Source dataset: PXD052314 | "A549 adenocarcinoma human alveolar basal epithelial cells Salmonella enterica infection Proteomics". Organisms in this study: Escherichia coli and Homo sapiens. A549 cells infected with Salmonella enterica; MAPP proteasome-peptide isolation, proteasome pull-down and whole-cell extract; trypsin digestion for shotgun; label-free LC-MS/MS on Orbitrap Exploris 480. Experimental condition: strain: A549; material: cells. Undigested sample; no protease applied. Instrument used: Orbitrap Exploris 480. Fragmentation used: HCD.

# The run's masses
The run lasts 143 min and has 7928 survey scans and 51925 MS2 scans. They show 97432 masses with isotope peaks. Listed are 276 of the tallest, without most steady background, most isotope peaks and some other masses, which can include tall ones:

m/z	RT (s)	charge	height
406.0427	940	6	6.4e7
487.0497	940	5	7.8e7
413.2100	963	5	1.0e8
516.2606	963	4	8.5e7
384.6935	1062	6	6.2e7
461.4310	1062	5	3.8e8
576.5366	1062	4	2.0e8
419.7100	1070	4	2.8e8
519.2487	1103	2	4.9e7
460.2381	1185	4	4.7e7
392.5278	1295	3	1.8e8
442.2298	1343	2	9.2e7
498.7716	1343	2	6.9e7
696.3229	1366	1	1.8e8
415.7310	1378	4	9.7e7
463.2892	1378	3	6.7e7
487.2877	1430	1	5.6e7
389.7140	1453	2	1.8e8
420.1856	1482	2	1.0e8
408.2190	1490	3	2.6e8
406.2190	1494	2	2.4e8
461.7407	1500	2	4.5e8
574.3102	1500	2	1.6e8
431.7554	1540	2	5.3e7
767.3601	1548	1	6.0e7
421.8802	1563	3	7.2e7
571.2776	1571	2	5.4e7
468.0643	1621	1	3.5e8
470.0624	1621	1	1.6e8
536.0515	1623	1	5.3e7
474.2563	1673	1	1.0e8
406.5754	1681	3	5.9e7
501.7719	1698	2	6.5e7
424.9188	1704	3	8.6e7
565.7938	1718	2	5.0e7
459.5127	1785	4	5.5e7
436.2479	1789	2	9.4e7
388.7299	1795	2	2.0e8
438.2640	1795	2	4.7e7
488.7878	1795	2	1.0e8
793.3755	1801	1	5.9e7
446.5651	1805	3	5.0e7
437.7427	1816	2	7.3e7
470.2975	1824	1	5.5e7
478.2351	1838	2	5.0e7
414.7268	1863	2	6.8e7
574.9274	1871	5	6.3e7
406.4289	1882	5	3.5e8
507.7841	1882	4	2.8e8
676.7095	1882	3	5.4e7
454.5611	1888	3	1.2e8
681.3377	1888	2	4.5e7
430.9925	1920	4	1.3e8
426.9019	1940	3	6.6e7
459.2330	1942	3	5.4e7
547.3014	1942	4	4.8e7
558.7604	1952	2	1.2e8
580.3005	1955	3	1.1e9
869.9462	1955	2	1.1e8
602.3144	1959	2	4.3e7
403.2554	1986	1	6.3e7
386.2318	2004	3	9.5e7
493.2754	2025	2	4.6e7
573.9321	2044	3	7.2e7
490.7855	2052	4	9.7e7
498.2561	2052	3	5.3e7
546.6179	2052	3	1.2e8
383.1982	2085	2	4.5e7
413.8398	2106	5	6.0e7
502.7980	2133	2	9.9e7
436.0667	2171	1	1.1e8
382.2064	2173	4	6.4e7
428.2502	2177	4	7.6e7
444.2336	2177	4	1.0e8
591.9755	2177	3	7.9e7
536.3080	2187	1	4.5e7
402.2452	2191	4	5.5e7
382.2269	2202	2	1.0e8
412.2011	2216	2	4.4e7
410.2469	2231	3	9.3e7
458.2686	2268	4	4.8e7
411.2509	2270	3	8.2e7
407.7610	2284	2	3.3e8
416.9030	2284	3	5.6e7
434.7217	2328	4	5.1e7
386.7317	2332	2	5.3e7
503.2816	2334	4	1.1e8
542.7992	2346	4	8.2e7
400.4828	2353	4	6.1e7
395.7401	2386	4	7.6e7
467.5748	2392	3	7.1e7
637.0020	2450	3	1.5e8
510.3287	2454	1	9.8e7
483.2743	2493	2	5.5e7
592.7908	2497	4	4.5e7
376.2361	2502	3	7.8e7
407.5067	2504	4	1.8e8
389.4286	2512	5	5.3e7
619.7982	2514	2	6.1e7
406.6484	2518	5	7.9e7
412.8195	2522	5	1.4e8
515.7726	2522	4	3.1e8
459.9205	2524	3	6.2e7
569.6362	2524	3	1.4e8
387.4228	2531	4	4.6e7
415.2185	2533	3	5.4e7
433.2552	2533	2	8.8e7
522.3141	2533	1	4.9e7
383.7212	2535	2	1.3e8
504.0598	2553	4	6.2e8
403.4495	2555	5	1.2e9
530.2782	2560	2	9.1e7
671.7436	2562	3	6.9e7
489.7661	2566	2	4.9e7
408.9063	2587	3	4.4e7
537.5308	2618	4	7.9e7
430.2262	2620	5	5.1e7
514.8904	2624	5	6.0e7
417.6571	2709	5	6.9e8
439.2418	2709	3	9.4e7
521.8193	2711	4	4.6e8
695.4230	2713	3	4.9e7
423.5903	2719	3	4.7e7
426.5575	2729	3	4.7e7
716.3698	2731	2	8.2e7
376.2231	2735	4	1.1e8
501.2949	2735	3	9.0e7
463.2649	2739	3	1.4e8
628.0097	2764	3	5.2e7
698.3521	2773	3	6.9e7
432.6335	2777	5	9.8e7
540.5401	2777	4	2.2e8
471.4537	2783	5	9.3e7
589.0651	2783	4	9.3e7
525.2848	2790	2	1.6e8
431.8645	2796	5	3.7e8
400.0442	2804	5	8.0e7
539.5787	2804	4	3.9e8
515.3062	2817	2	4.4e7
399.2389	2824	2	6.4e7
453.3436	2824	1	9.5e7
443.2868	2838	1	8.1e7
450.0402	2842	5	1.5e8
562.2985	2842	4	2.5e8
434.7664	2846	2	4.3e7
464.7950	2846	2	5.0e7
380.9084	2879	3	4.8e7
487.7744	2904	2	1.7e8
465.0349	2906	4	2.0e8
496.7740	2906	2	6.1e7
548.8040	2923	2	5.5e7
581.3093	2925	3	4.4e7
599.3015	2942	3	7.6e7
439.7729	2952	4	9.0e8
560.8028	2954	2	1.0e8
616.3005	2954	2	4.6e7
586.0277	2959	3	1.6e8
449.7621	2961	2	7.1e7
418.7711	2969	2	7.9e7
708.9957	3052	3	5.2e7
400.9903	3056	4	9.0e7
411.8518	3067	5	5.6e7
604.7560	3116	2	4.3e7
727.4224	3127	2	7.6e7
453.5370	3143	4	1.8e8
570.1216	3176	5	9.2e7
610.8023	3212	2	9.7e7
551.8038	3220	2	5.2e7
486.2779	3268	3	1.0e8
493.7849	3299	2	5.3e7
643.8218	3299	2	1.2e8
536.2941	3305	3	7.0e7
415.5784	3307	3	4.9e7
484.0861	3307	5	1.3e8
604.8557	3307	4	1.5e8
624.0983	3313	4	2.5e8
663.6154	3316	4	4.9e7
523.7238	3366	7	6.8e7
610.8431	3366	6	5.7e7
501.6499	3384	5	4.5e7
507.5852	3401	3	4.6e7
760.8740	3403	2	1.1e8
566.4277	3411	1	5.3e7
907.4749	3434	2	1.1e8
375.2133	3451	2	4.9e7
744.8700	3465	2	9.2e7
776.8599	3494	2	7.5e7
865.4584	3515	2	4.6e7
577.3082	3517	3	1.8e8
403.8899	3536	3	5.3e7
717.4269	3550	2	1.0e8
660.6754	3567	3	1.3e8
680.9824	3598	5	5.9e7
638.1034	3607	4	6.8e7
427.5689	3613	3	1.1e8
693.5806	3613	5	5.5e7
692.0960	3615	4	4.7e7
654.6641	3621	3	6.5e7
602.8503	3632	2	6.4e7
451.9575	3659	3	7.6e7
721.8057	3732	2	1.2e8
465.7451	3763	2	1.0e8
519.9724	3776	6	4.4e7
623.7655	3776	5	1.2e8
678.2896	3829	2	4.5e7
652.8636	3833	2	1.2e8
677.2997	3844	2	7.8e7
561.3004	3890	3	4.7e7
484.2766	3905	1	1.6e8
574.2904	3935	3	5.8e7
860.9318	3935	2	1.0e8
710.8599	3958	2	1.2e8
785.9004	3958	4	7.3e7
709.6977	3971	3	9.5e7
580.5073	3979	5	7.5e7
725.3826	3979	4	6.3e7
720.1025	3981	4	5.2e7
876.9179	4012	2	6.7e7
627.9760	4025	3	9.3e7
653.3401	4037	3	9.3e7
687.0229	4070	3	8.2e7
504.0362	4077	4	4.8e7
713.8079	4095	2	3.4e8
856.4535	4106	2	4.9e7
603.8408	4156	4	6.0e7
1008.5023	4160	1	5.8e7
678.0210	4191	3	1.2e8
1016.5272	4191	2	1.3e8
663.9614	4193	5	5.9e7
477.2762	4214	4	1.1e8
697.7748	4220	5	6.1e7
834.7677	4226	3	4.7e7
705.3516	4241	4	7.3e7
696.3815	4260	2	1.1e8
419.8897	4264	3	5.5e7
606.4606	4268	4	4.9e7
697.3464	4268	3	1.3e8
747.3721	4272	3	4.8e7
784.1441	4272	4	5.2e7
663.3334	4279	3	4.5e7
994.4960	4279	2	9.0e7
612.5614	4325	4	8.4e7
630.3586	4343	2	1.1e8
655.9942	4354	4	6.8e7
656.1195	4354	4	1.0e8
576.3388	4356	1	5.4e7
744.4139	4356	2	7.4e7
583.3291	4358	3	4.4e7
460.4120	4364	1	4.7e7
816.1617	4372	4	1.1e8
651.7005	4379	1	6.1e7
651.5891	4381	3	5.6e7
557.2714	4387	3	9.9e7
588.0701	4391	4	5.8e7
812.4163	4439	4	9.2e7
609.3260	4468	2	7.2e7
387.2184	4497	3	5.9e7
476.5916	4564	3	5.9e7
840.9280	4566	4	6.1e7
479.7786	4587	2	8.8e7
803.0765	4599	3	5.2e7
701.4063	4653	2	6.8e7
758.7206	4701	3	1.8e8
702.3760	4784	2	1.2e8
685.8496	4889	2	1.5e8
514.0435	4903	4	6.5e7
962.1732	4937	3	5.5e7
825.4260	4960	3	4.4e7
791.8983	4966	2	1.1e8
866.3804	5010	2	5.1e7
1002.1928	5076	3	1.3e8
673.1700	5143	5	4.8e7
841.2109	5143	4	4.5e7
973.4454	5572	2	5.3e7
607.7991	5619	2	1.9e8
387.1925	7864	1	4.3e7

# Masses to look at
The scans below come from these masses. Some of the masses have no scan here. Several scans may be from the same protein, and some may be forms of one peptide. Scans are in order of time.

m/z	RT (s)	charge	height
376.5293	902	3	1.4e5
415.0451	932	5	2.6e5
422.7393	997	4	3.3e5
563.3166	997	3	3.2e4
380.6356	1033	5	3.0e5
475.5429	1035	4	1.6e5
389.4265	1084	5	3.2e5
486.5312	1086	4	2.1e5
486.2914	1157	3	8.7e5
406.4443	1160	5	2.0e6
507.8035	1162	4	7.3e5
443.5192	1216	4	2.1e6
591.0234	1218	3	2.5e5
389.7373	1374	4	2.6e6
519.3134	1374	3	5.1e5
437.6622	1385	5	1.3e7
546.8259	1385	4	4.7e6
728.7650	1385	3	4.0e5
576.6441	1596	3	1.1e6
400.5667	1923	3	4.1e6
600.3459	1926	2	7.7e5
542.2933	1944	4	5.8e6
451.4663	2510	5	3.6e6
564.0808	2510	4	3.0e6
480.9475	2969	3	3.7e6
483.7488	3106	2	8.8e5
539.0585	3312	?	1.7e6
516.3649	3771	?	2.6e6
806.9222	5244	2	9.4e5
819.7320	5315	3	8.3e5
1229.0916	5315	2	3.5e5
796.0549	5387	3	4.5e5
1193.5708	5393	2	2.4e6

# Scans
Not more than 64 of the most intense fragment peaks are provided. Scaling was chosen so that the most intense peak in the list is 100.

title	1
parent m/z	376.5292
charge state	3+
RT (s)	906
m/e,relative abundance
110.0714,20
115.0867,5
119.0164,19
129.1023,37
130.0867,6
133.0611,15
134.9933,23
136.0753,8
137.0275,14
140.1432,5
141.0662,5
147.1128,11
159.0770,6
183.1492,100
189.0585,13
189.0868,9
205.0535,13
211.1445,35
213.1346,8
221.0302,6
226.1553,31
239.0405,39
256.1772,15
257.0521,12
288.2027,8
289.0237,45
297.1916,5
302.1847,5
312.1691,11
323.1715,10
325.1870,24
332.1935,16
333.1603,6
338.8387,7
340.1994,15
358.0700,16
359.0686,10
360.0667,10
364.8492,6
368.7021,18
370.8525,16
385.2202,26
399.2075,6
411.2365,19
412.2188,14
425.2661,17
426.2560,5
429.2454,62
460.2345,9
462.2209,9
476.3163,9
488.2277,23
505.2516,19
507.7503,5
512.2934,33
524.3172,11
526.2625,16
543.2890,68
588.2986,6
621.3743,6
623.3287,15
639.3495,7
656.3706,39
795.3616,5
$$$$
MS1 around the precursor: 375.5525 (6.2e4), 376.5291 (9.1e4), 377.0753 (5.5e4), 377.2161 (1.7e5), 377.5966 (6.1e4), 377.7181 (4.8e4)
Possible identities:
1. RVECQSHRL - 0.99
Protein: Proteasome subunit alpha type-7 (PSMA7, O14818)
Labelled peaks:
288.20	y2
425.27	y3
213.13	y3++
512.29	y4
256.18	b2
385.22	b3
488.23	b4
623.33	y5-NH3
312.17	y5-NH3++
460.23	a4
370.85	precursor-NH3+++
110.07	H immonium

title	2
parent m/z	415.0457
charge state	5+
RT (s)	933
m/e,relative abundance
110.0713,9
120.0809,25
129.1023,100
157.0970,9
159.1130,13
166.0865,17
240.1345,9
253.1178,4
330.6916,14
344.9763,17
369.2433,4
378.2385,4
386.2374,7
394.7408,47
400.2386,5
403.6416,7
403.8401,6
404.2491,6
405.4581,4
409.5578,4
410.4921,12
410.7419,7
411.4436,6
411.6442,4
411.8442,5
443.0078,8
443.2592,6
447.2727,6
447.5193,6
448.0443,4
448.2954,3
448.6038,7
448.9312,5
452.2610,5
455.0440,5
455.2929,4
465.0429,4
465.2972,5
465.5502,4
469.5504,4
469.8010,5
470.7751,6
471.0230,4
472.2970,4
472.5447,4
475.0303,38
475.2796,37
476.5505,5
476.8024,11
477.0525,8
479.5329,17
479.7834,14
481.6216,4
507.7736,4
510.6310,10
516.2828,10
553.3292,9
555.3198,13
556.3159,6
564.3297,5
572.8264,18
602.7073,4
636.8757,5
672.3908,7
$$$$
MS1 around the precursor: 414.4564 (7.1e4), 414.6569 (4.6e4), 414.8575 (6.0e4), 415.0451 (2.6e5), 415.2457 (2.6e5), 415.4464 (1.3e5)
Possible identities:
1. GVEKKSVAKLQDERTVRK - 0.99
Protein: Proteasome subunit alpha type-7 (PSMA7, O14818) (or a close relative)
Labelled peaks:
394.74	y6++
452.26	y7++
516.28	y8++
572.83	y9++
636.88	y10++
672.39	y11++
448.60	y11+++
481.62	y12+++
510.63	y13+++
553.33	y14+++
403.64	y17^5
157.10	b2
400.24	b8++
507.77	y8-NH3++
129.10	a2
411.44	precursor-H2O^5
411.64	precursor-NH3^5
386.24	int. EKK
403.84	y17^5 M+1
411.84	precursor-NH3^5 M+1

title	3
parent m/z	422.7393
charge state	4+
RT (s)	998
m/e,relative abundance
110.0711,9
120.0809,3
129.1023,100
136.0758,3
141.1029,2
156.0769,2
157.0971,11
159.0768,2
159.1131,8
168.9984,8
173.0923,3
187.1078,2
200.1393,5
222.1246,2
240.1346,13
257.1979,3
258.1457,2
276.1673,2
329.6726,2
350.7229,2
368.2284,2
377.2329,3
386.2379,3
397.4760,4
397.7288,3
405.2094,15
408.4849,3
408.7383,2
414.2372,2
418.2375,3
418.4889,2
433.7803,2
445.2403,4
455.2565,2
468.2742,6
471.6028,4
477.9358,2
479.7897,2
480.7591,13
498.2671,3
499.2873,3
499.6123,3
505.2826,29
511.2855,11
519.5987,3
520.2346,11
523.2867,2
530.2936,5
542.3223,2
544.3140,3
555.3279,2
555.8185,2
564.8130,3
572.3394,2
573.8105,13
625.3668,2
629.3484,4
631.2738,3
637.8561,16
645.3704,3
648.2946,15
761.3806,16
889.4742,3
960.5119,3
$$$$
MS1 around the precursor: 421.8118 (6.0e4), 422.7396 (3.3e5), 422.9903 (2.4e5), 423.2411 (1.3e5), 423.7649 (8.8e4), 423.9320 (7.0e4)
Against scan 2, this peptide measures about 383.26 Da lighter. Recurring here: scan 2's b2. Shifted by that mass, divided by the ion's charge: that scan's y10++ to 445.24 (y7++ here), y11++ to 480.76 (y8++ here).
Possible identities:
1. GVEKKSVAKLQDERT - 0.99
Protein: Proteasome subunit alpha type-7 (PSMA7, O14818) (or a close relative)
Labelled peaks:
276.17	y2
405.21	y3
520.23	y4
648.29	y5
761.38	y6
889.47	y7
445.24	y7++
960.51	y8
480.76	y8++
530.29	y9++
573.81	y10++
637.86	y11++
468.27	y12+++
511.29	y13+++
544.31	y14+++
408.48	y14++++
157.10	b2
414.24	b4
631.27	y5-NH3
629.35	y11-NH3++
129.10	a2
258.15	a3
386.24	a4
418.24	precursor-H2O++++
159.11	int. SV-CO
187.11	int. SV
200.14	int. AK
257.20	int. KK
408.74	y14++++ M+1
418.49	precursor-H2O++++ M+1

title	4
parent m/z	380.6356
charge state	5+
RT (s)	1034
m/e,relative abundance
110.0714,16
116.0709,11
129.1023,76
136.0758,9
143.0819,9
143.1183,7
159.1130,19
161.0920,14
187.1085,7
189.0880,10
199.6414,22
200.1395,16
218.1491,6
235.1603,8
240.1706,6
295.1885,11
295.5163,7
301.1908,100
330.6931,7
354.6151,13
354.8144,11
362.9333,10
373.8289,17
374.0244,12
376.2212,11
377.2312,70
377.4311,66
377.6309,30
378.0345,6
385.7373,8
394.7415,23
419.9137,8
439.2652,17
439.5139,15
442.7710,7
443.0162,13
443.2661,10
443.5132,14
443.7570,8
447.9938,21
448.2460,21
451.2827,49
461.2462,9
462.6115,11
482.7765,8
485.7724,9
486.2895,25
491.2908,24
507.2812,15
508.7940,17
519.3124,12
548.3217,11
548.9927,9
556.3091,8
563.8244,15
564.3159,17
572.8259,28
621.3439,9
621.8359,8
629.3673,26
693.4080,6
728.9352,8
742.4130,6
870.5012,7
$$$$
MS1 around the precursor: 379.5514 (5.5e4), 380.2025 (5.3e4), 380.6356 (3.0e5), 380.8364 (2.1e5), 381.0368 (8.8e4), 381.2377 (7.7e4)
Possible identities:
1. KKSVAKLQDERTVRKI - 0.99
Protein: Proteasome subunit alpha type-7 (PSMA7, O14818) (or a close relative)
Labelled peaks:
451.28	y7++
301.19	y7+++
508.79	y8++
572.83	y9++
629.37	y10++
419.91	y10+++
693.41	y11++
462.61	y11+++
728.94	y12++
486.29	y12+++
519.31	y13+++
548.32	y14+++
129.10	b2++
564.32	b10++
200.14	y3-NH3++
442.77	y7-NH3++
563.82	y9-H2O++
240.17	b2-NH3
491.29	b9-NH3++
377.23	precursor-NH3^5
159.11	int. SV-CO
187.11	int. SV
377.43	precursor-NH3^5 M+1
377.63	precursor-NH3^5 M+2

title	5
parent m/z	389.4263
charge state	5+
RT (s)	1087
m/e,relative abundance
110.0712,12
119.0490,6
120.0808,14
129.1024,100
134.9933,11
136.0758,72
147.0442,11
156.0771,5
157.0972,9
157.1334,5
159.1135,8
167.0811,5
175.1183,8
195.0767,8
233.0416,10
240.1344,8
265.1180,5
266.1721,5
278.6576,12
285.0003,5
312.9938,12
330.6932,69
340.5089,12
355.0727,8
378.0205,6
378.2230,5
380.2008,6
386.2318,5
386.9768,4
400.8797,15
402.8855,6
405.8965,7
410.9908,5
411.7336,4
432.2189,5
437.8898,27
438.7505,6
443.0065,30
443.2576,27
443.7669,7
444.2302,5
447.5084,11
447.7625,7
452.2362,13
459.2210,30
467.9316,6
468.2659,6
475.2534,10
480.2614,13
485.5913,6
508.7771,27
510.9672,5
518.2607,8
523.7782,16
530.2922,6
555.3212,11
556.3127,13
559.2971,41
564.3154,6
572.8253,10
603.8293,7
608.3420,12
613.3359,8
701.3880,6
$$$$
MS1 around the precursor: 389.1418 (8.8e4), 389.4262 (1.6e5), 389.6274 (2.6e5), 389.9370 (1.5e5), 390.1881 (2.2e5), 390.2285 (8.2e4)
Relative to scan 2, this peptide measures about 128.10 Da lighter. Recurring here: scan 2's b2. Moved by the same mass, divided by the ion's charge: scan 2's y6++ to 330.69 (y5++ here), y8++ to 452.24 (y7++ here), y9++ to 508.78 (y8++ here), y10++ to 572.83 (y9++ here), y11++ to 608.34 (y10++ here).
Possible identities:
1. GVEKKSVAKLQDERTVR - 0.99
Protein: Proteasome subunit alpha type-7 (PSMA7, O14818) (or a close relative)
Labelled peaks:
175.12	y1
266.17	y4++
330.69	y5++
452.24	y7++
508.78	y8++
572.83	y9++
608.34	y10++
405.90	y10+++
701.39	y12++
467.93	y12+++
378.02	y16^5
157.10	b2
564.32	y9-NH3++
129.10	a2
378.22	y16^5 M+1
468.27	y12+++ M+1

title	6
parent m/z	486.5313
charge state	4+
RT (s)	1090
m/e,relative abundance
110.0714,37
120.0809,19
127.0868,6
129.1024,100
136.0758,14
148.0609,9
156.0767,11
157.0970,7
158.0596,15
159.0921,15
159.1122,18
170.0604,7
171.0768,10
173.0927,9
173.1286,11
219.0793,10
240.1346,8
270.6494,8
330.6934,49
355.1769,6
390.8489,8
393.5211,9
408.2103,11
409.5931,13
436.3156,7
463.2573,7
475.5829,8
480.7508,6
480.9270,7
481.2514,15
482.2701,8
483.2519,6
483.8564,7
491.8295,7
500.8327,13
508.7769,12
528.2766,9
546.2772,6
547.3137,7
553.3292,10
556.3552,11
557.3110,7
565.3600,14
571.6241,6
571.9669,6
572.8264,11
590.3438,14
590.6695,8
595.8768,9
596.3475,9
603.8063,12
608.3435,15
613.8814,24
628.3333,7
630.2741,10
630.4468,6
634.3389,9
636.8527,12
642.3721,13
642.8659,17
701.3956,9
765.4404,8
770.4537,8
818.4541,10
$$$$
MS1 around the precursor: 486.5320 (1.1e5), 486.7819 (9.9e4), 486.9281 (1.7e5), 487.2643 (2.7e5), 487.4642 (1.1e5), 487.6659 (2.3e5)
Same neutral mass as scan 5, at another charge and at about the same time. Shared peaks include scan 5's b2, y5++, y8++, y9++, y10++ and y12++.
Possible identities:
1. GVEKKSVAKLQDERTVR - 0.99
Protein: Proteasome subunit alpha type-7 (PSMA7, O14818) (or a close relative)
Labelled peaks:
330.69	y5++
508.78	y8++
572.83	y9++
608.34	y10++
701.40	y12++
765.44	y13++
553.33	y14+++
596.35	y15+++
157.10	b2
642.37	b12++
557.31	b15+++
590.34	b16+++
129.10	a2
482.27	precursor-NH3++++

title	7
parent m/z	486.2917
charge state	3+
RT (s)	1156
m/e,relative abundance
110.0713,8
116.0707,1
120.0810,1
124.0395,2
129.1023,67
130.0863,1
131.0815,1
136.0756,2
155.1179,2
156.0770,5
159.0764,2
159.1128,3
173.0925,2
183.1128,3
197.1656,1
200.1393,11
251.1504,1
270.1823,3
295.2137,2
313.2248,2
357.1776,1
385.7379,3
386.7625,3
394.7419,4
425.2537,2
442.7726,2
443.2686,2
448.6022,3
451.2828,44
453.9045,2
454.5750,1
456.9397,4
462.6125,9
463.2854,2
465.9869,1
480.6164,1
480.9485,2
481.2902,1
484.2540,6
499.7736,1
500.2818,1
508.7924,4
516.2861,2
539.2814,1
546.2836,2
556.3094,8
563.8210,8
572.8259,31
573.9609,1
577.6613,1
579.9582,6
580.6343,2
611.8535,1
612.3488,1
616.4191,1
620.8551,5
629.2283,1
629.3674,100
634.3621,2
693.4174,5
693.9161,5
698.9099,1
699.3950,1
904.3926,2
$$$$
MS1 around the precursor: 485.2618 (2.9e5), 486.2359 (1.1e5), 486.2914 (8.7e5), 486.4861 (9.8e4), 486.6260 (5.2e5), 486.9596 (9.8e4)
Relative to scan 4, the neutral mass is about 442.29 Da lighter. Shared peaks include that scan's y7++, y8++, y9++, y10++, y11++ and y11+++.
Possible identities:
1. AKLQDERTVRKI - 0.98
Protein: Proteasome subunit alpha type-7 (PSMA7, O14818) (or a close relative)
Labelled peaks:
616.42	y5
386.76	y6++
451.28	y7++
508.79	y8++
572.83	y9++
629.37	y10++
693.42	y11++
462.61	y11+++
200.14	b2
313.22	b3
556.31	b5
442.77	y7-NH3++
500.28	y8-NH3++
563.82	y9-H2O++
620.86	y10-NH3++
183.11	b2-NH3
295.21	b3-H2O
539.28	b5-NH3
480.62	precursor-NH3+++
357.18	int. LQD
480.95	precursor-NH3+++ M+1
693.92	y11++ M+1

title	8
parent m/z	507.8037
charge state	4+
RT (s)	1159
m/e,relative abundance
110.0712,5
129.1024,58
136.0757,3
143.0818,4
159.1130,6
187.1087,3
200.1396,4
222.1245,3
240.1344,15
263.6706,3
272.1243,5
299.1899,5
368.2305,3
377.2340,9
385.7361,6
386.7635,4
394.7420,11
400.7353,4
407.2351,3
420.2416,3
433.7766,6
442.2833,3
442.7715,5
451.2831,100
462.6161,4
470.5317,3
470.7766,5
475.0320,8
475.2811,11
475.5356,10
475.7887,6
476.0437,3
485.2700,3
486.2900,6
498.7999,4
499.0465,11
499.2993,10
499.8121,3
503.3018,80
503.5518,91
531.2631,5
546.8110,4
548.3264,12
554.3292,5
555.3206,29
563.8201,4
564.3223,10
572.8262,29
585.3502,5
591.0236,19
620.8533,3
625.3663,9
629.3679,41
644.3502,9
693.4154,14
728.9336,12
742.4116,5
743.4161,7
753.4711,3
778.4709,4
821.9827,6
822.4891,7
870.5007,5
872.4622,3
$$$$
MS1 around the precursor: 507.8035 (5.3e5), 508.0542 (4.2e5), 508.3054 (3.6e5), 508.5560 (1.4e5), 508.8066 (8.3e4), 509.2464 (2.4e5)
Against scan 4, the neutral mass is about 129.04 Da heavier. The peaks in common include scan 4's y7++, y9++, y10++, y11++, y11+++, y12++, y12+++ and y14+++.
Possible identities:
1. EKKSVAKLQDERTVRKI - 0.99
Protein: Proteasome subunit alpha type-7 (PSMA7, O14818) (or a close relative)
Labelled peaks:
386.76	y6++
451.28	y7++
572.83	y9++
629.37	y10++
693.42	y11++
462.62	y11+++
728.93	y12++
486.29	y12+++
778.47	y13++
821.98	y14++
548.33	y14+++
591.02	y15+++
564.32	b10++
200.14	y3-NH3++
442.28	y7-H2O++
442.77	y7-NH3++
563.82	y9-H2O++
620.85	y10-NH3++
240.13	b2-H2O
368.23	b3-H2O
554.33	b5-H2O
555.32	b5-NH3
625.37	b6-H2O
753.47	b7-H2O
377.23	b7-H2O++
433.78	b8-H2O++
503.30	precursor-H2O++++
503.55	precursor-NH3++++
159.11	int. SV-CO
187.11	int. SV
485.27	int. KLQD
822.49	y14++ M+1

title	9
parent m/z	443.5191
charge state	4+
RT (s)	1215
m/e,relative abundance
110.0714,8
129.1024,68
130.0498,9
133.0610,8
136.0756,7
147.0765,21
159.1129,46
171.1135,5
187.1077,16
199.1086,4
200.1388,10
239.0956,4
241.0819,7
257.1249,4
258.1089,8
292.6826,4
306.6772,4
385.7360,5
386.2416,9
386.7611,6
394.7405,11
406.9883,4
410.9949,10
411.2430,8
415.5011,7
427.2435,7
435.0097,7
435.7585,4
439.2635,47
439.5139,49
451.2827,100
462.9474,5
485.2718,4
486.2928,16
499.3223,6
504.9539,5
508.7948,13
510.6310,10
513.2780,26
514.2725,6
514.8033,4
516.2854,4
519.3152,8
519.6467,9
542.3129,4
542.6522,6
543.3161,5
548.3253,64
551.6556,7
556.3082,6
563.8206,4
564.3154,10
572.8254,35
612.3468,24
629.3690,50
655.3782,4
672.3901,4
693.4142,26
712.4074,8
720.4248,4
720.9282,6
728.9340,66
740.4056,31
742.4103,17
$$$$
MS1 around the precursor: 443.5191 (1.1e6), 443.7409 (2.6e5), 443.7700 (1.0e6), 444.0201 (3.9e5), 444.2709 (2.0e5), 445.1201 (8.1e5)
Relative to scan 4, this peptide measures about 128.09 Da lighter. The peaks in common include that scan's y8++, y9++, y10++, y11++, y12++, y12+++, y13+++ and y14+++.
Possible identities:
1. KSVAKLQDERTVRKI - 0.99
Protein: Proteasome subunit alpha type-7 (PSMA7, O14818) (or a close relative)
Labelled peaks:
386.76	y6++
451.28	y7++
508.79	y8++
572.83	y9++
629.37	y10++
693.41	y11++
728.93	y12++
486.29	y12+++
519.32	y13+++
548.33	y14+++
386.24	b4
435.76	b8++
200.14	y3-NH3++
563.82	y9-H2O++
564.32	y9-NH3++
720.42	y12-NH3++
199.11	b2-NH3
427.24	b8-NH3++
439.26	precursor-NH3++++
159.11	int. SV-CO
171.11	int. VA
187.11	int. SV
485.27	int. KLQD
439.51	precursor-NH3++++ M+1
519.65	y13+++ M+1
720.93	y12-NH3++ M+1

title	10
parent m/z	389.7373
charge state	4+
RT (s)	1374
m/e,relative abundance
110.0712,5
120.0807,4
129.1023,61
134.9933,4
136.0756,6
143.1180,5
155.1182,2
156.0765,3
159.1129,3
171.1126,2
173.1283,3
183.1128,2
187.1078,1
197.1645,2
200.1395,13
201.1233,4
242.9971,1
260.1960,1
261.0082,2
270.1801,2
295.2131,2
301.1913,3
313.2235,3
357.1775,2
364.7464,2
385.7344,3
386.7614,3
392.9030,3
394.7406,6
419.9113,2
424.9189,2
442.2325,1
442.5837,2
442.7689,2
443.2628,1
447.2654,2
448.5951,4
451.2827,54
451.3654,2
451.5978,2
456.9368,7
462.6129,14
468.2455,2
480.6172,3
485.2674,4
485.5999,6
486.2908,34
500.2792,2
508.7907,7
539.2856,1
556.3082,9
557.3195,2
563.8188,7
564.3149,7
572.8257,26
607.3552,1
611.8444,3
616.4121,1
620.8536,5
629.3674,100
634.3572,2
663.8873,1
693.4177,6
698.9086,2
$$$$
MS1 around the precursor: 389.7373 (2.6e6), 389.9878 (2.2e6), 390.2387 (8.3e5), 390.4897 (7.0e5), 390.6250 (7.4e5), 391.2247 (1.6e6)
Against scan 7, this peptide measures about 99.07 Da heavier. Recurring here: that scan's y5, y6++, y7++, y8++, y9++, y10++, y11++ and y11+++.
Possible identities:
1. VAKLQDERTVRKI - 0.95
Protein: Proteasome subunit alpha type-7 (PSMA7, O14818) (or a close relative)
Labelled peaks:
260.20	y2
616.41	y5
386.76	y6++
451.28	y7++
301.19	y7+++
508.79	y8++
572.83	y9++
629.37	y10++
419.91	y10+++
693.42	y11++
462.61	y11+++
486.29	y12+++
171.11	b2
200.14	y3-NH3++
442.77	y7-NH3++
500.28	y8-NH3++
563.82	y9-H2O++
564.31	y9-NH3++
620.85	y10-NH3++
143.12	a2
173.13	int. TV-CO
183.11	int. TV-H2O
201.12	int. TV
313.22	int. AKL
357.18	int. LQD

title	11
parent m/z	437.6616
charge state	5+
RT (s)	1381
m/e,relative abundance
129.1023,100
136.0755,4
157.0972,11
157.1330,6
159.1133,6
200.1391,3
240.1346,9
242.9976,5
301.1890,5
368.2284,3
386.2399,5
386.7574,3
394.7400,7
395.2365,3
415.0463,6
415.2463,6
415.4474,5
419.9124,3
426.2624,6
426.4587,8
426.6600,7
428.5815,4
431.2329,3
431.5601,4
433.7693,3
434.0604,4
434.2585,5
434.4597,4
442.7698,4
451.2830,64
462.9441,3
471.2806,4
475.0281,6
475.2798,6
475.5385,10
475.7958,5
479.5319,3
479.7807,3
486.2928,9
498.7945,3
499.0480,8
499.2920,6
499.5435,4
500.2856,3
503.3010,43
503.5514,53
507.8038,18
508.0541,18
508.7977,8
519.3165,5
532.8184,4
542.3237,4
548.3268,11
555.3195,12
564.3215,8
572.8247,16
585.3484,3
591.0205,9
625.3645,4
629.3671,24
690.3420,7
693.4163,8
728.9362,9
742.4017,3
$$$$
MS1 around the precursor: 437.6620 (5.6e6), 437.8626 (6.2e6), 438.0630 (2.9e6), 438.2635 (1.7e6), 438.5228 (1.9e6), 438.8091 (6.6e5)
Compared with scan 2, this peptide measures about 113.08 Da heavier. Recurring here: scan 2's b2. Moved by the same mass, divided by the ion's charge: scan 2's y6++ to 451.28 (y7++ here), y7++ to 508.80 (y8++ here), y8++ to 572.82 (y9++ here), y10++ to 693.42 (y11++ here), y11++ to 728.94 (y12++ here).
Possible identities:
1. GVEKKSVAKLQDERTVRKI - 0.99
Protein: Proteasome subunit alpha type-7 (PSMA7, O14818) (or a close relative)
Labelled peaks:
386.76	y6++
451.28	y7++
301.19	y7+++
508.80	y8++
572.82	y9++
419.91	y10+++
693.42	y11++
728.94	y12++
486.29	y12+++
519.32	y13+++
548.33	y14+++
591.02	y15+++
157.10	b2
542.32	b5
629.37	b6
428.58	b12+++
200.14	y3-NH3++
442.77	y7-NH3++
500.29	y8-NH3++
564.32	y9-NH3++
129.10	a2
434.06	precursor-H2O^5
434.26	precursor-NH3^5
368.23	int. EKK-H2O
386.24	int. EKK
434.46	precursor-NH3^5 M+1

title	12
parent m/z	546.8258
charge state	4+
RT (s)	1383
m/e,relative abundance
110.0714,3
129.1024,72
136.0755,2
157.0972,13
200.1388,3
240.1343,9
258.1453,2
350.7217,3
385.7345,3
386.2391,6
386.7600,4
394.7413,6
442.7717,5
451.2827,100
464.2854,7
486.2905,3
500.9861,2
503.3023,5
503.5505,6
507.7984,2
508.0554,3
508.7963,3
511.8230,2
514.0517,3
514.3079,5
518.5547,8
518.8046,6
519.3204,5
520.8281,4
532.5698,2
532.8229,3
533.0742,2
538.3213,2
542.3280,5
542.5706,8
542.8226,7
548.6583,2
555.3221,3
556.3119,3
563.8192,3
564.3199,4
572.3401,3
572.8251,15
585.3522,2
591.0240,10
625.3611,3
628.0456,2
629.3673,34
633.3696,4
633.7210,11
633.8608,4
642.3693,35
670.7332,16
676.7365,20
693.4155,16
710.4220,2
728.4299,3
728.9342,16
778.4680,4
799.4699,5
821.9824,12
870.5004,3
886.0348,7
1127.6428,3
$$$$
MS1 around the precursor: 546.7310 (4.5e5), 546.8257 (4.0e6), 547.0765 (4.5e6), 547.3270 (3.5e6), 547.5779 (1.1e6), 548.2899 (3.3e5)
The same neutral mass as scan 11, in a different charge state and at about the same time. The peaks in common include scan 11's y6++, y7++, y8++, y9++, y11++, y12++, y12+++ and y15+++.
Possible identities:
1. GVEKKSVAKLQDERTVRKI - 0.99
Protein: Proteasome subunit alpha type-7 (PSMA7, O14818) (or a close relative)
Labelled peaks:
386.76	y6++
451.28	y7++
508.80	y8++
572.83	y9++
693.42	y11++
728.93	y12++
486.29	y12+++
778.47	y13++
821.98	y14++
886.03	y15++
591.02	y15+++
633.72	y16+++
676.74	y17+++
532.57	y18++++
157.10	b2
542.33	b5
629.37	b6
728.43	b7
799.47	b8
464.29	b9++
520.83	b10++
642.37	b12++
200.14	y3-NH3++
442.77	y7-NH3++
563.82	y9-H2O++
710.42	b7-H2O
511.82	b10-H2O++
633.37	b12-H2O++
633.86	b12-NH3++
129.10	a2
258.15	a3
542.57	precursor-NH3++++
386.24	int. EKK
532.82	y18++++ M+1
533.07	y18++++ M+2
542.82	precursor-NH3++++ M+1

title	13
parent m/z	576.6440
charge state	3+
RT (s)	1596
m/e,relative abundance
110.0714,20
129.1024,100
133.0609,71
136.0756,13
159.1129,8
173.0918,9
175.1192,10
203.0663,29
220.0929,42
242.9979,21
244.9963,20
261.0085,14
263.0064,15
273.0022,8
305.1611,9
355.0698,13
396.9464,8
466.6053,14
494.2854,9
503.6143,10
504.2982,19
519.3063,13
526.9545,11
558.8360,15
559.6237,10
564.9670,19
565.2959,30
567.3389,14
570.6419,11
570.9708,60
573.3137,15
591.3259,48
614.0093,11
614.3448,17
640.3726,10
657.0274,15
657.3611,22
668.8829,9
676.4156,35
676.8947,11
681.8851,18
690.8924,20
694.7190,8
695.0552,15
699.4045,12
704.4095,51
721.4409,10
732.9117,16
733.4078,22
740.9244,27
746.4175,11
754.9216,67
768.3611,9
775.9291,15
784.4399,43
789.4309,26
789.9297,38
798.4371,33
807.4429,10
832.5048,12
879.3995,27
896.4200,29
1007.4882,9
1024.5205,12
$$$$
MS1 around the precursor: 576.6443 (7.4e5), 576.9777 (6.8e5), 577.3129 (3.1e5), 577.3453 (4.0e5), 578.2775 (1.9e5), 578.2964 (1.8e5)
Possible identities:
1. RYIASLKQRYTQSN - 0.99
Protein: Proteasome subunit alpha type-7 (PSMA7, O14818)
Labelled peaks:
133.06	y1
220.09	y2
768.36	y6
896.42	y7
1024.52	y8
504.30	b4
591.33	b5
704.41	b6
832.50	b7
558.84	b9++
640.37	b10++
690.89	b11++
754.92	b12++
798.44	b13++
203.07	y2-NH3
879.40	y7-NH3
1007.49	y8-NH3
573.31	b5-H2O
681.89	b11-H2O++
789.43	b13-H2O++
789.93	b13-NH3++
676.42	a6
570.64	precursor-H2O+++
570.97	precursor-NH3+++
136.08	Y immonium

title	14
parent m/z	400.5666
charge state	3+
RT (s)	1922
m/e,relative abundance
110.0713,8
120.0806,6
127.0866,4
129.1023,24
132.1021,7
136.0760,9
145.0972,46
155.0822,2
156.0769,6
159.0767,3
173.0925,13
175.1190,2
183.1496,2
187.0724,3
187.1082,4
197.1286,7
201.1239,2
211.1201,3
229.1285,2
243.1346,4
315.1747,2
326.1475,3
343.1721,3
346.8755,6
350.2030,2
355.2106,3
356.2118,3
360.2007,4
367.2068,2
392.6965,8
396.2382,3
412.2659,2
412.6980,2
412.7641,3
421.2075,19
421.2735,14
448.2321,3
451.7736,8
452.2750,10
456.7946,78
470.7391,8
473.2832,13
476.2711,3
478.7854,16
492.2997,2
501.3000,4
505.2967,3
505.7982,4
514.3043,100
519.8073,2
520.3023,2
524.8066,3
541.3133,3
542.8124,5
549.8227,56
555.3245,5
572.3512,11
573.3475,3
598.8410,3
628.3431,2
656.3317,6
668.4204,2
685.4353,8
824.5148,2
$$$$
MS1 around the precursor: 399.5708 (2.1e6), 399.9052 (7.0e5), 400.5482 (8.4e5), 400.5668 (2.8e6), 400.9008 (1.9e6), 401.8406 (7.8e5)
Possible identities:
1. TADARIVINRA - 0.99
Protein: Proteasome subunit alpha type-7 (PSMA7, O14818)
Labelled peaks:
360.20	y3
473.28	y4
572.35	y5
685.44	y6
421.27	y7++
456.79	y8++
514.30	y9++
549.82	y10++
173.09	b2
628.34	b6
229.13	y2-NH3
343.17	y3-NH3
555.32	y5-NH3
824.51	y7-NH3
412.76	y7-NH3++
505.30	y9-H2O++
541.31	y10-NH3++
155.08	b2-H2O
145.10	a2
159.08	int. AD-CO
187.07	int. AD
505.80	y9-H2O++ M+1

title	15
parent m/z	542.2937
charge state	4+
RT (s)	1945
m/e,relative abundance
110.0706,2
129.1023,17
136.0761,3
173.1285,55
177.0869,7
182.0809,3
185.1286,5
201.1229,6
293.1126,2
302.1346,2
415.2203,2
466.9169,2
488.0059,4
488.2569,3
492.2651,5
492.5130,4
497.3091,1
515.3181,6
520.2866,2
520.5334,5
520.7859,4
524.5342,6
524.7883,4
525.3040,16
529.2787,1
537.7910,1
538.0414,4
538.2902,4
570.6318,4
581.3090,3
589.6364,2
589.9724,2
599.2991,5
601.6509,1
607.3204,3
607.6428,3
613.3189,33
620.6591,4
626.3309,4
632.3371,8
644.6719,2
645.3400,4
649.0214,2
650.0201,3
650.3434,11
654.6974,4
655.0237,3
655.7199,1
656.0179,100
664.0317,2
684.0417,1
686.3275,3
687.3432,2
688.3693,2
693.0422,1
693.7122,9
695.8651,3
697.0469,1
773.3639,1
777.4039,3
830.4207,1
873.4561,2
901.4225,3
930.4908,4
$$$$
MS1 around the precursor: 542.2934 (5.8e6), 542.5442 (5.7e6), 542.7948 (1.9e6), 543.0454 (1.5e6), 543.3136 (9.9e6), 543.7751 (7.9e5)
Possible identities:
1. SLKQRYTQSNGRRPFGISA - 0.99
Protein: Proteasome subunit alpha type-7 (PSMA7, O14818)
Labelled peaks:
177.09	y2
537.79	y10++
581.31	y11++
645.34	y12++
695.87	y13++
777.40	y14++
570.63	y15+++
613.32	y16+++
656.02	y17+++
492.27	y17++++
693.71	y18+++
520.53	y18++++
201.12	b2
632.34	b11++
607.32	b15+++
626.33	b16+++
664.03	b17+++
693.04	b18+++
529.28	y10-NH3++
687.34	y13-NH3++
538.29	b9-NH3++
930.49	b16-NH3++
173.13	a2
538.04	precursor-NH3++++
136.08	Y immonium
492.51	y17++++ M+1
520.79	y18++++ M+1

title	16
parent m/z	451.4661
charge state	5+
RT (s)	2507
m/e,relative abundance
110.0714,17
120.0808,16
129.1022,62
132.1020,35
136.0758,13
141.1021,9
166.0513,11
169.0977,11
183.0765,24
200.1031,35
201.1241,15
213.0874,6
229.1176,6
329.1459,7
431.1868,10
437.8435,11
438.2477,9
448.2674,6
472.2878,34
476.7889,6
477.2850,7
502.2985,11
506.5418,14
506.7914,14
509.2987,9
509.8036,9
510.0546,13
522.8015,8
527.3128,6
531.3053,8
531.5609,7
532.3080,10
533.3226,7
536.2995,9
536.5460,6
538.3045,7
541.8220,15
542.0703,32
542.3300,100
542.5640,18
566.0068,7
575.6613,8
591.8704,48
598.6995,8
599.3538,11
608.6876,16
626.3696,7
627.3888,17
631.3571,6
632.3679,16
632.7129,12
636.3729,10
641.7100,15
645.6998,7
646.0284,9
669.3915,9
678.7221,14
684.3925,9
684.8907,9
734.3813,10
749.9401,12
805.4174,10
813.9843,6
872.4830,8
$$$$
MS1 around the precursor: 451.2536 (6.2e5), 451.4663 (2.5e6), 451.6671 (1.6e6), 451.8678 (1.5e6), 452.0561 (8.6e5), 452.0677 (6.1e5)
Possible identities:
1. AQEAVKKGSTAVGVRGRDIVVL - 0.90
Protein: Proteasome subunit alpha type-7 (PSMA7, O14818)
Labelled peaks:
132.10	y1
591.87	y11++
627.39	y12++
749.94	y15++
813.98	y16++
200.10	b2
329.15	b3
536.30	b11++
183.08	b2-NH3

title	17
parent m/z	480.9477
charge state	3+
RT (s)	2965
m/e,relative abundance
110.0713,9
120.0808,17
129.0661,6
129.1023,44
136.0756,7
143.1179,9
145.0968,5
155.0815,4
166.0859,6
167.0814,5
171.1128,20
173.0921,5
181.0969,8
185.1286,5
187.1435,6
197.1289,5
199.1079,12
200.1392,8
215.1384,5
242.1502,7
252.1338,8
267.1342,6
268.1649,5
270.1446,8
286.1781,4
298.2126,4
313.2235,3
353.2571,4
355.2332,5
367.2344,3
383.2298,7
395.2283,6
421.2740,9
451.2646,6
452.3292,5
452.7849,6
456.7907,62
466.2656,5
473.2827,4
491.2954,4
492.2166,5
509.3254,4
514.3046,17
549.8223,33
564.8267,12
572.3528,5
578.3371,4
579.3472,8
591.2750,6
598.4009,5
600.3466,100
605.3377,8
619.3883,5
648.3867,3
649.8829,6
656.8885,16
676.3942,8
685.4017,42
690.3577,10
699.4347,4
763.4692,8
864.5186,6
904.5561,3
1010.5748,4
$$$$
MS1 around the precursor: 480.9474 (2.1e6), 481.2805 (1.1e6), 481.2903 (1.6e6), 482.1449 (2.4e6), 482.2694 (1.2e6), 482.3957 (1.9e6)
Compared with scan 14, this peptide measures about 241.14 Da heavier. Shared peaks include that scan's y4, y5, y7++, y8++, y9++ and y10++.
Possible identities:
1. AGLTADARIVINRA - 0.99
Protein: Proteasome subunit alpha type-7 (PSMA7, O14818)
Labelled peaks:
473.28	y4
572.35	y5
421.27	y7++
456.79	y8++
514.30	y9++
549.82	y10++
600.35	y11++
656.89	y12++
685.40	y13++
129.07	b2
242.15	b3
676.39	b13++
1010.57	y9-NH3
143.12	int. GL-CO
145.10	int. TA-CO
155.08	int. TA-H2O
171.11	int. GL
173.09	int. TA
187.14	int. LT-CO
197.13	int. LT-H2O
215.14	int. LT
268.16	int. LTA-H2O
286.18	int. LTA

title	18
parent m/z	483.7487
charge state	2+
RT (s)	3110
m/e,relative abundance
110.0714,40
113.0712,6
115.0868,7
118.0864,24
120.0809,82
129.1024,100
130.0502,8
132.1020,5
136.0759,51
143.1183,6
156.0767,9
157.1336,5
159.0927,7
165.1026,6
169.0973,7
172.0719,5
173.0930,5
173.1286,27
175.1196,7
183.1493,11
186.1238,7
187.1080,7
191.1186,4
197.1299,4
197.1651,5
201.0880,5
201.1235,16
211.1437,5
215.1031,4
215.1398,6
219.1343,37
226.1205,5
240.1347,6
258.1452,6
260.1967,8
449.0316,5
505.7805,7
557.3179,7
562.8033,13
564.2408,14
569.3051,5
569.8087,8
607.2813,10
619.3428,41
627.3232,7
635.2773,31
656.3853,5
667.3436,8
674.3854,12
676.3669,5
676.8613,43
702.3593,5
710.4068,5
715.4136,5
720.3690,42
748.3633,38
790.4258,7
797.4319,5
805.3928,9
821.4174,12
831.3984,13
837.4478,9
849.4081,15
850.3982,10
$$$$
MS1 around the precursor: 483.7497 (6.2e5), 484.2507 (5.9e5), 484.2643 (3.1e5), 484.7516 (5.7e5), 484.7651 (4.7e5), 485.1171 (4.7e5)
Possible identities:
1. [+42.0106]-SYDRAITV - 0.99
Protein: Proteasome subunit alpha type-7 (PSMA7, O14818)
Labelled peaks:
118.09	y1
219.13	y2
674.39	y6
837.45	y7
130.05	b1
564.24	b4
635.28	b5
748.36	b6
849.41	b7
201.12	y2-H2O
831.40	b7-H2O
607.28	a5
720.37	a6
821.42	a7
136.08	Y immonium

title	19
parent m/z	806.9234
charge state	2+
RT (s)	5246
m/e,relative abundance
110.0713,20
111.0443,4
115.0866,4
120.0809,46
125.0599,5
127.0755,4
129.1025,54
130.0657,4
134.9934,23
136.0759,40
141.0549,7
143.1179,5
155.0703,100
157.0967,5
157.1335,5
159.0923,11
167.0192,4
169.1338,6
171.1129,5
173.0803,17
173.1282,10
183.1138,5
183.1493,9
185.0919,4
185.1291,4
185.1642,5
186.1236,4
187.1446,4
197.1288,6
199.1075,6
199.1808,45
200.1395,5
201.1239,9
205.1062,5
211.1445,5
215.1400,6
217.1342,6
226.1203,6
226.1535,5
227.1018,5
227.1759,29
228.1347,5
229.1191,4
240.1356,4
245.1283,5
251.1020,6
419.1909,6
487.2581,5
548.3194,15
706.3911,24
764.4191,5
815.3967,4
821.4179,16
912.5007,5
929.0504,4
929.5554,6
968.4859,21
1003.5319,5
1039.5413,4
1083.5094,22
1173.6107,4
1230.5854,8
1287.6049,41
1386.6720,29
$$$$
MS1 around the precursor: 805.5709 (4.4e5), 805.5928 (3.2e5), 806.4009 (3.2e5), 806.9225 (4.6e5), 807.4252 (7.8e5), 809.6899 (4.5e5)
Possible identities:
1. LIVGFDFDGTPRLY - 0.99
Protein: Proteasome subunit alpha type-7 (PSMA7, O14818)
Labelled peaks:
548.32	y4
706.39	y6
821.42	y7
968.49	y8
1083.51	y9
1230.59	y10
1287.60	y11
1386.67	y12
227.18	b2
199.18	a2
129.10	int. VG-CO
157.10	int. VG
171.11	int. TP-CO
199.11	int. TP
419.19	int. VGFD
120.08	F immonium
136.08	Y immonium

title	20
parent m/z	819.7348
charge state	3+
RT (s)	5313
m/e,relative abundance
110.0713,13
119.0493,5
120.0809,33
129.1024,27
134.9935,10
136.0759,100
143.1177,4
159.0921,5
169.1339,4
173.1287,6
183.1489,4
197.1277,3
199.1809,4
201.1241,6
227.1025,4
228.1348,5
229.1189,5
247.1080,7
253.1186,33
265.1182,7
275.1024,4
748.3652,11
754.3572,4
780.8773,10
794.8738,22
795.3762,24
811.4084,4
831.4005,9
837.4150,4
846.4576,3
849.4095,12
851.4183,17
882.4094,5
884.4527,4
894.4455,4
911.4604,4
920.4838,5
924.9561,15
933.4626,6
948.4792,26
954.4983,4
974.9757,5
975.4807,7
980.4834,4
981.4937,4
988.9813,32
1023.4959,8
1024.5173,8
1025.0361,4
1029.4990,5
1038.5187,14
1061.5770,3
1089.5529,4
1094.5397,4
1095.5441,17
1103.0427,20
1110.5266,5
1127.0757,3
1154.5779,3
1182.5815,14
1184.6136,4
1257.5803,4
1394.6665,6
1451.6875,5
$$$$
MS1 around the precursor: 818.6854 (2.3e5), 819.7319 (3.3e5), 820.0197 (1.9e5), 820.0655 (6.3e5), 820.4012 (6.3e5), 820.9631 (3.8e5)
Possible identities:
1. [+42.0106]-SYDRAITVFSPDGHLFQVEYA - 0.90
Protein: Proteasome subunit alpha type-7 (PSMA7, O14818)
Labelled peaks:
253.12	y2
748.37	b6
849.41	b7
948.48	b8
1095.54	b9
1182.58	b10
1394.67	b12
1451.69	b13
794.87	b14++
851.42	b15++
924.96	b16++
988.98	b17++
1038.52	b18++
1103.04	b19++
1257.58	y11-H2O
275.10	b2-H2O
831.40	b7-H2O
980.48	b17-NH3++
1029.50	b18-H2O++
1094.54	b19-NH3++
265.12	a2
920.48	a8
173.13	int. TV-CO
201.12	int. TV
228.13	int. QV
229.12	int. VE
110.07	H immonium
120.08	F immonium
136.08	Y immonium
795.38	b14++ M+1

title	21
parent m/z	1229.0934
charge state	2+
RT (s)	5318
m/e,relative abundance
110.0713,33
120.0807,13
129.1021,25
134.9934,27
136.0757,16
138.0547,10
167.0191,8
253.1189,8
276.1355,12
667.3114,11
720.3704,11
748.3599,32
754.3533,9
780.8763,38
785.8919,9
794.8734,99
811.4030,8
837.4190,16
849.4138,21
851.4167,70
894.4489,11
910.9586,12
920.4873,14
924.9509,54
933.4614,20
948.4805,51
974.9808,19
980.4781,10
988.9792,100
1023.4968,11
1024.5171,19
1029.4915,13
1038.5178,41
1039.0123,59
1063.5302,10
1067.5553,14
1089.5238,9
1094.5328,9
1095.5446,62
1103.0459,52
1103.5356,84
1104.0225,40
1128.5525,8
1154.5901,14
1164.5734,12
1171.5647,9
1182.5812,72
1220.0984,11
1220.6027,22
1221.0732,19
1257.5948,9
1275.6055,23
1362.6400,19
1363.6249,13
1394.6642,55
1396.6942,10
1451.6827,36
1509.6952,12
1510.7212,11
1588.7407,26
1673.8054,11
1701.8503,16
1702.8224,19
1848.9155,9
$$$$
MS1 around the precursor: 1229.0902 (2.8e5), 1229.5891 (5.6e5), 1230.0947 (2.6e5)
The same neutral mass as scan 20, in a different charge state and at about the same time. Recurring here: scan 20's b13, b14++, b15++, b16++, b17++, b18++, b19++ and y2.
Possible identities:
1. [+42.0106]-SYDRAITVFSPDGHLFQVEYA - 0.99
Protein: Proteasome subunit alpha type-7 (PSMA7, O14818)
Labelled peaks:
253.12	y2
1063.53	y9
1275.61	y11
1362.64	y12
1509.70	y13
1164.57	y20++
748.36	b6
849.41	b7
948.48	b8
1095.54	b9
1182.58	b10
1394.66	b12
1451.68	b13
1588.74	b14
794.87	b14++
851.42	b15++
1848.92	b16
924.95	b16++
988.98	b17++
1038.52	b18++
1103.05	b19++
1257.59	y11-H2O
980.48	b17-NH3++
1094.53	b19-NH3++
720.37	a6
920.49	a8
1067.56	a9
1154.59	a10
1220.10	precursor-H2O++
276.14	int. FQ
110.07	H immonium
120.08	F immonium
136.08	Y immonium
1039.01	b18++ M+1
1220.60	precursor-H2O++ M+1

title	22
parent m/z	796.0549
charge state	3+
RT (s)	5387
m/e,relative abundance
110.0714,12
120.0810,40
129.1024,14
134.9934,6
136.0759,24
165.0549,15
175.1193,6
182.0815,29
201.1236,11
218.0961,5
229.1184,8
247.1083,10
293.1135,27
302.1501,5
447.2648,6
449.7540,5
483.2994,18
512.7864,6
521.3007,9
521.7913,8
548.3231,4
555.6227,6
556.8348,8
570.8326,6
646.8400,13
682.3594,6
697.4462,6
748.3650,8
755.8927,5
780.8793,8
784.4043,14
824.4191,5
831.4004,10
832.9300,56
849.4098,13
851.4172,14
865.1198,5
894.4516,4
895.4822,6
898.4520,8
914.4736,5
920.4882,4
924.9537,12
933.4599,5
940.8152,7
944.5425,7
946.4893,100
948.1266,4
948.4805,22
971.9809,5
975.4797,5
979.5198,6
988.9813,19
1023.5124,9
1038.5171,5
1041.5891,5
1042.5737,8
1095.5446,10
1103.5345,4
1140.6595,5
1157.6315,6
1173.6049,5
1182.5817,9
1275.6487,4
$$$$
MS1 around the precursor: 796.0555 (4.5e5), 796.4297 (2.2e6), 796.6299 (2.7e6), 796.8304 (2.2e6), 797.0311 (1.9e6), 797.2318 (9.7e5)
Against scan 21, the neutral mass is about 71.03 Da lighter. Shared peaks include scan 21's b7, b8, b9, b10, b15++, b16++, b17++ and b18++.
Possible identities:
1. [+42.0106]-SYDRAITVFSPDGHLFQVEY - 0.90
Protein: Proteasome subunit alpha type-7 (PSMA7, O14818)
Labelled peaks:
182.08	y1
293.11	b2
748.37	b6
849.41	b7
948.48	b8
1095.54	b9
1182.58	b10
851.42	b15++
924.95	b16++
988.98	b17++
1038.52	b18++
831.40	b7-H2O
920.49	a8
110.07	H immonium
120.08	F immonium
136.08	Y immonium

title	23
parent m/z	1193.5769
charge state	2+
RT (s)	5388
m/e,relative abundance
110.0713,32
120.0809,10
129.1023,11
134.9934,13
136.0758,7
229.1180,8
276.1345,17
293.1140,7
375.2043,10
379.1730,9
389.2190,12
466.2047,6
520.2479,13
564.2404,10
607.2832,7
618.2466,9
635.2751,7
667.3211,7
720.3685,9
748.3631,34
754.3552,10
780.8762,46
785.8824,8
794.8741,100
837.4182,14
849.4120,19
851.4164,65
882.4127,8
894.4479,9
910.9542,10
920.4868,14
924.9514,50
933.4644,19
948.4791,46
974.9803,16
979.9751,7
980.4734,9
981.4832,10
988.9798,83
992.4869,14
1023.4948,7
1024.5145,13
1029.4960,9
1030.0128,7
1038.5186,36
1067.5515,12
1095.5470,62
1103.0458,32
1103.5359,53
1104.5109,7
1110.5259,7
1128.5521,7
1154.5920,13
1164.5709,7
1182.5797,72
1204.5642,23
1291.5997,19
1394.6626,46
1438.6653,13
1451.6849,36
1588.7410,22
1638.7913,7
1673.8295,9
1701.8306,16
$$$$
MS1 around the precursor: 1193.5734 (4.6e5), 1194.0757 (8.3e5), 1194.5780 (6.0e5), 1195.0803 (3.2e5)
The same neutral mass as scan 22, in a different charge state and at about the same time. Recurring here: that scan's b7, b8, b9, b10, b15++, b16++, b17++ and b18++.
Possible identities:
1. [+42.0106]-SYDRAITVFSPDGHLFQVEY - 0.99
Protein: Proteasome subunit alpha type-7 (PSMA7, O14818)
Labelled peaks:
992.49	y8
1204.56	y10
1291.60	y11
1438.67	y12
1638.79	y14
293.11	b2
564.24	b4
635.28	b5
748.36	b6
849.41	b7
948.48	b8
1095.55	b9
1182.58	b10
1394.66	b12
1451.68	b13
1588.74	b14
794.87	b14++
1701.83	b15
851.42	b15++
924.95	b16++
988.98	b17++
1038.52	b18++
1103.05	b19++
618.25	b5-NH3
1164.57	b10-H2O
979.98	b17-H2O++
980.47	b17-NH3++
607.28	a5
720.37	a6
920.49	a8
1067.55	a9
1154.59	a10
1673.83	a15
229.12	int. VE
276.13	int. FQ
375.20	int. FQV
389.22	int. LFQ
667.32	int. PDGHLF
110.07	H immonium
120.08	F immonium
136.08	Y immonium

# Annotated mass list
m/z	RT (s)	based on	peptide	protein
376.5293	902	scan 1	RVECQSHRL	PSMA7
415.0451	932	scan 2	GVEKKSVAKLQDERTVRK	PSMA7 (or a close relative)
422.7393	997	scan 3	GVEKKSVAKLQDERT	PSMA7 (or a close relative)
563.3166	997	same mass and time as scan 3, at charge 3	GVEKKSVAKLQDERT	PSMA7 (or a close relative)
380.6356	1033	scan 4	KKSVAKLQDERTVRKI	PSMA7 (or a close relative)
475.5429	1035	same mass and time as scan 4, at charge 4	KKSVAKLQDERTVRKI	PSMA7 (or a close relative)
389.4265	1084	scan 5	GVEKKSVAKLQDERTVR	PSMA7 (or a close relative)
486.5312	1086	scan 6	GVEKKSVAKLQDERTVR	PSMA7 (or a close relative)
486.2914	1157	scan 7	AKLQDERTVRKI	PSMA7 (or a close relative)
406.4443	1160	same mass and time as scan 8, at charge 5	EKKSVAKLQDERTVRKI	PSMA7 (or a close relative)
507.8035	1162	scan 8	EKKSVAKLQDERTVRKI	PSMA7 (or a close relative)
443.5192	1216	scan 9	KSVAKLQDERTVRKI	PSMA7 (or a close relative)
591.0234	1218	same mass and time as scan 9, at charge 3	KSVAKLQDERTVRKI	PSMA7 (or a close relative)
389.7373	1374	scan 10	VAKLQDERTVRKI	PSMA7 (or a close relative)
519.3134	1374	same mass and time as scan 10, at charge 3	VAKLQDERTVRKI	PSMA7 (or a close relative)
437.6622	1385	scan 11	GVEKKSVAKLQDERTVRKI	PSMA7 (or a close relative)
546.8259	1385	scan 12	GVEKKSVAKLQDERTVRKI	PSMA7 (or a close relative)
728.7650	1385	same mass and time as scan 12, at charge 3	GVEKKSVAKLQDERTVRKI	PSMA7 (or a close relative)
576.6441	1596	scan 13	RYIASLKQRYTQSN	PSMA7
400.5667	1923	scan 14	TADARIVINRA	PSMA7
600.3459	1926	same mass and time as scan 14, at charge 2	TADARIVINRA	PSMA7
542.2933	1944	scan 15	SLKQRYTQSNGRRPFGISA	PSMA7
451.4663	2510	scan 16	AQEAVKKGSTAVGVRGRDIVVL	PSMA7
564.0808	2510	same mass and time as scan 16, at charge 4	AQEAVKKGSTAVGVRGRDIVVL	PSMA7
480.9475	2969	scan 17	AGLTADARIVINRA	PSMA7
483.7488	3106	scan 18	[+42.0106]-SYDRAITV	PSMA7
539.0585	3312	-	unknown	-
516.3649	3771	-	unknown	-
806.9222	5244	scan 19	LIVGFDFDGTPRLY	PSMA7
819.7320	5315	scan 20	[+42.0106]-SYDRAITVFSPDGHLFQVEYA	PSMA7
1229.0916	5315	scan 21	[+42.0106]-SYDRAITVFSPDGHLFQVEYA	PSMA7
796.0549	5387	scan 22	[+42.0106]-SYDRAITVFSPDGHLFQVEY	PSMA7
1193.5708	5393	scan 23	[+42.0106]-SYDRAITVFSPDGHLFQVEY	PSMA7

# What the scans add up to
- Scans 1, 2, 3, 4, 5, 6, 7, 8, 9, 10, 11, 12, 13, 14, 15, 16, 17, 18, 19, 20, 21, 22 and 23: 19 peptides of Proteasome subunit alpha type-7 (PSMA7, O14818). These scans cover residues 2-62, 74-96 and 109-145 of its 248 residues. 9 of the peptides could also come from a close relative.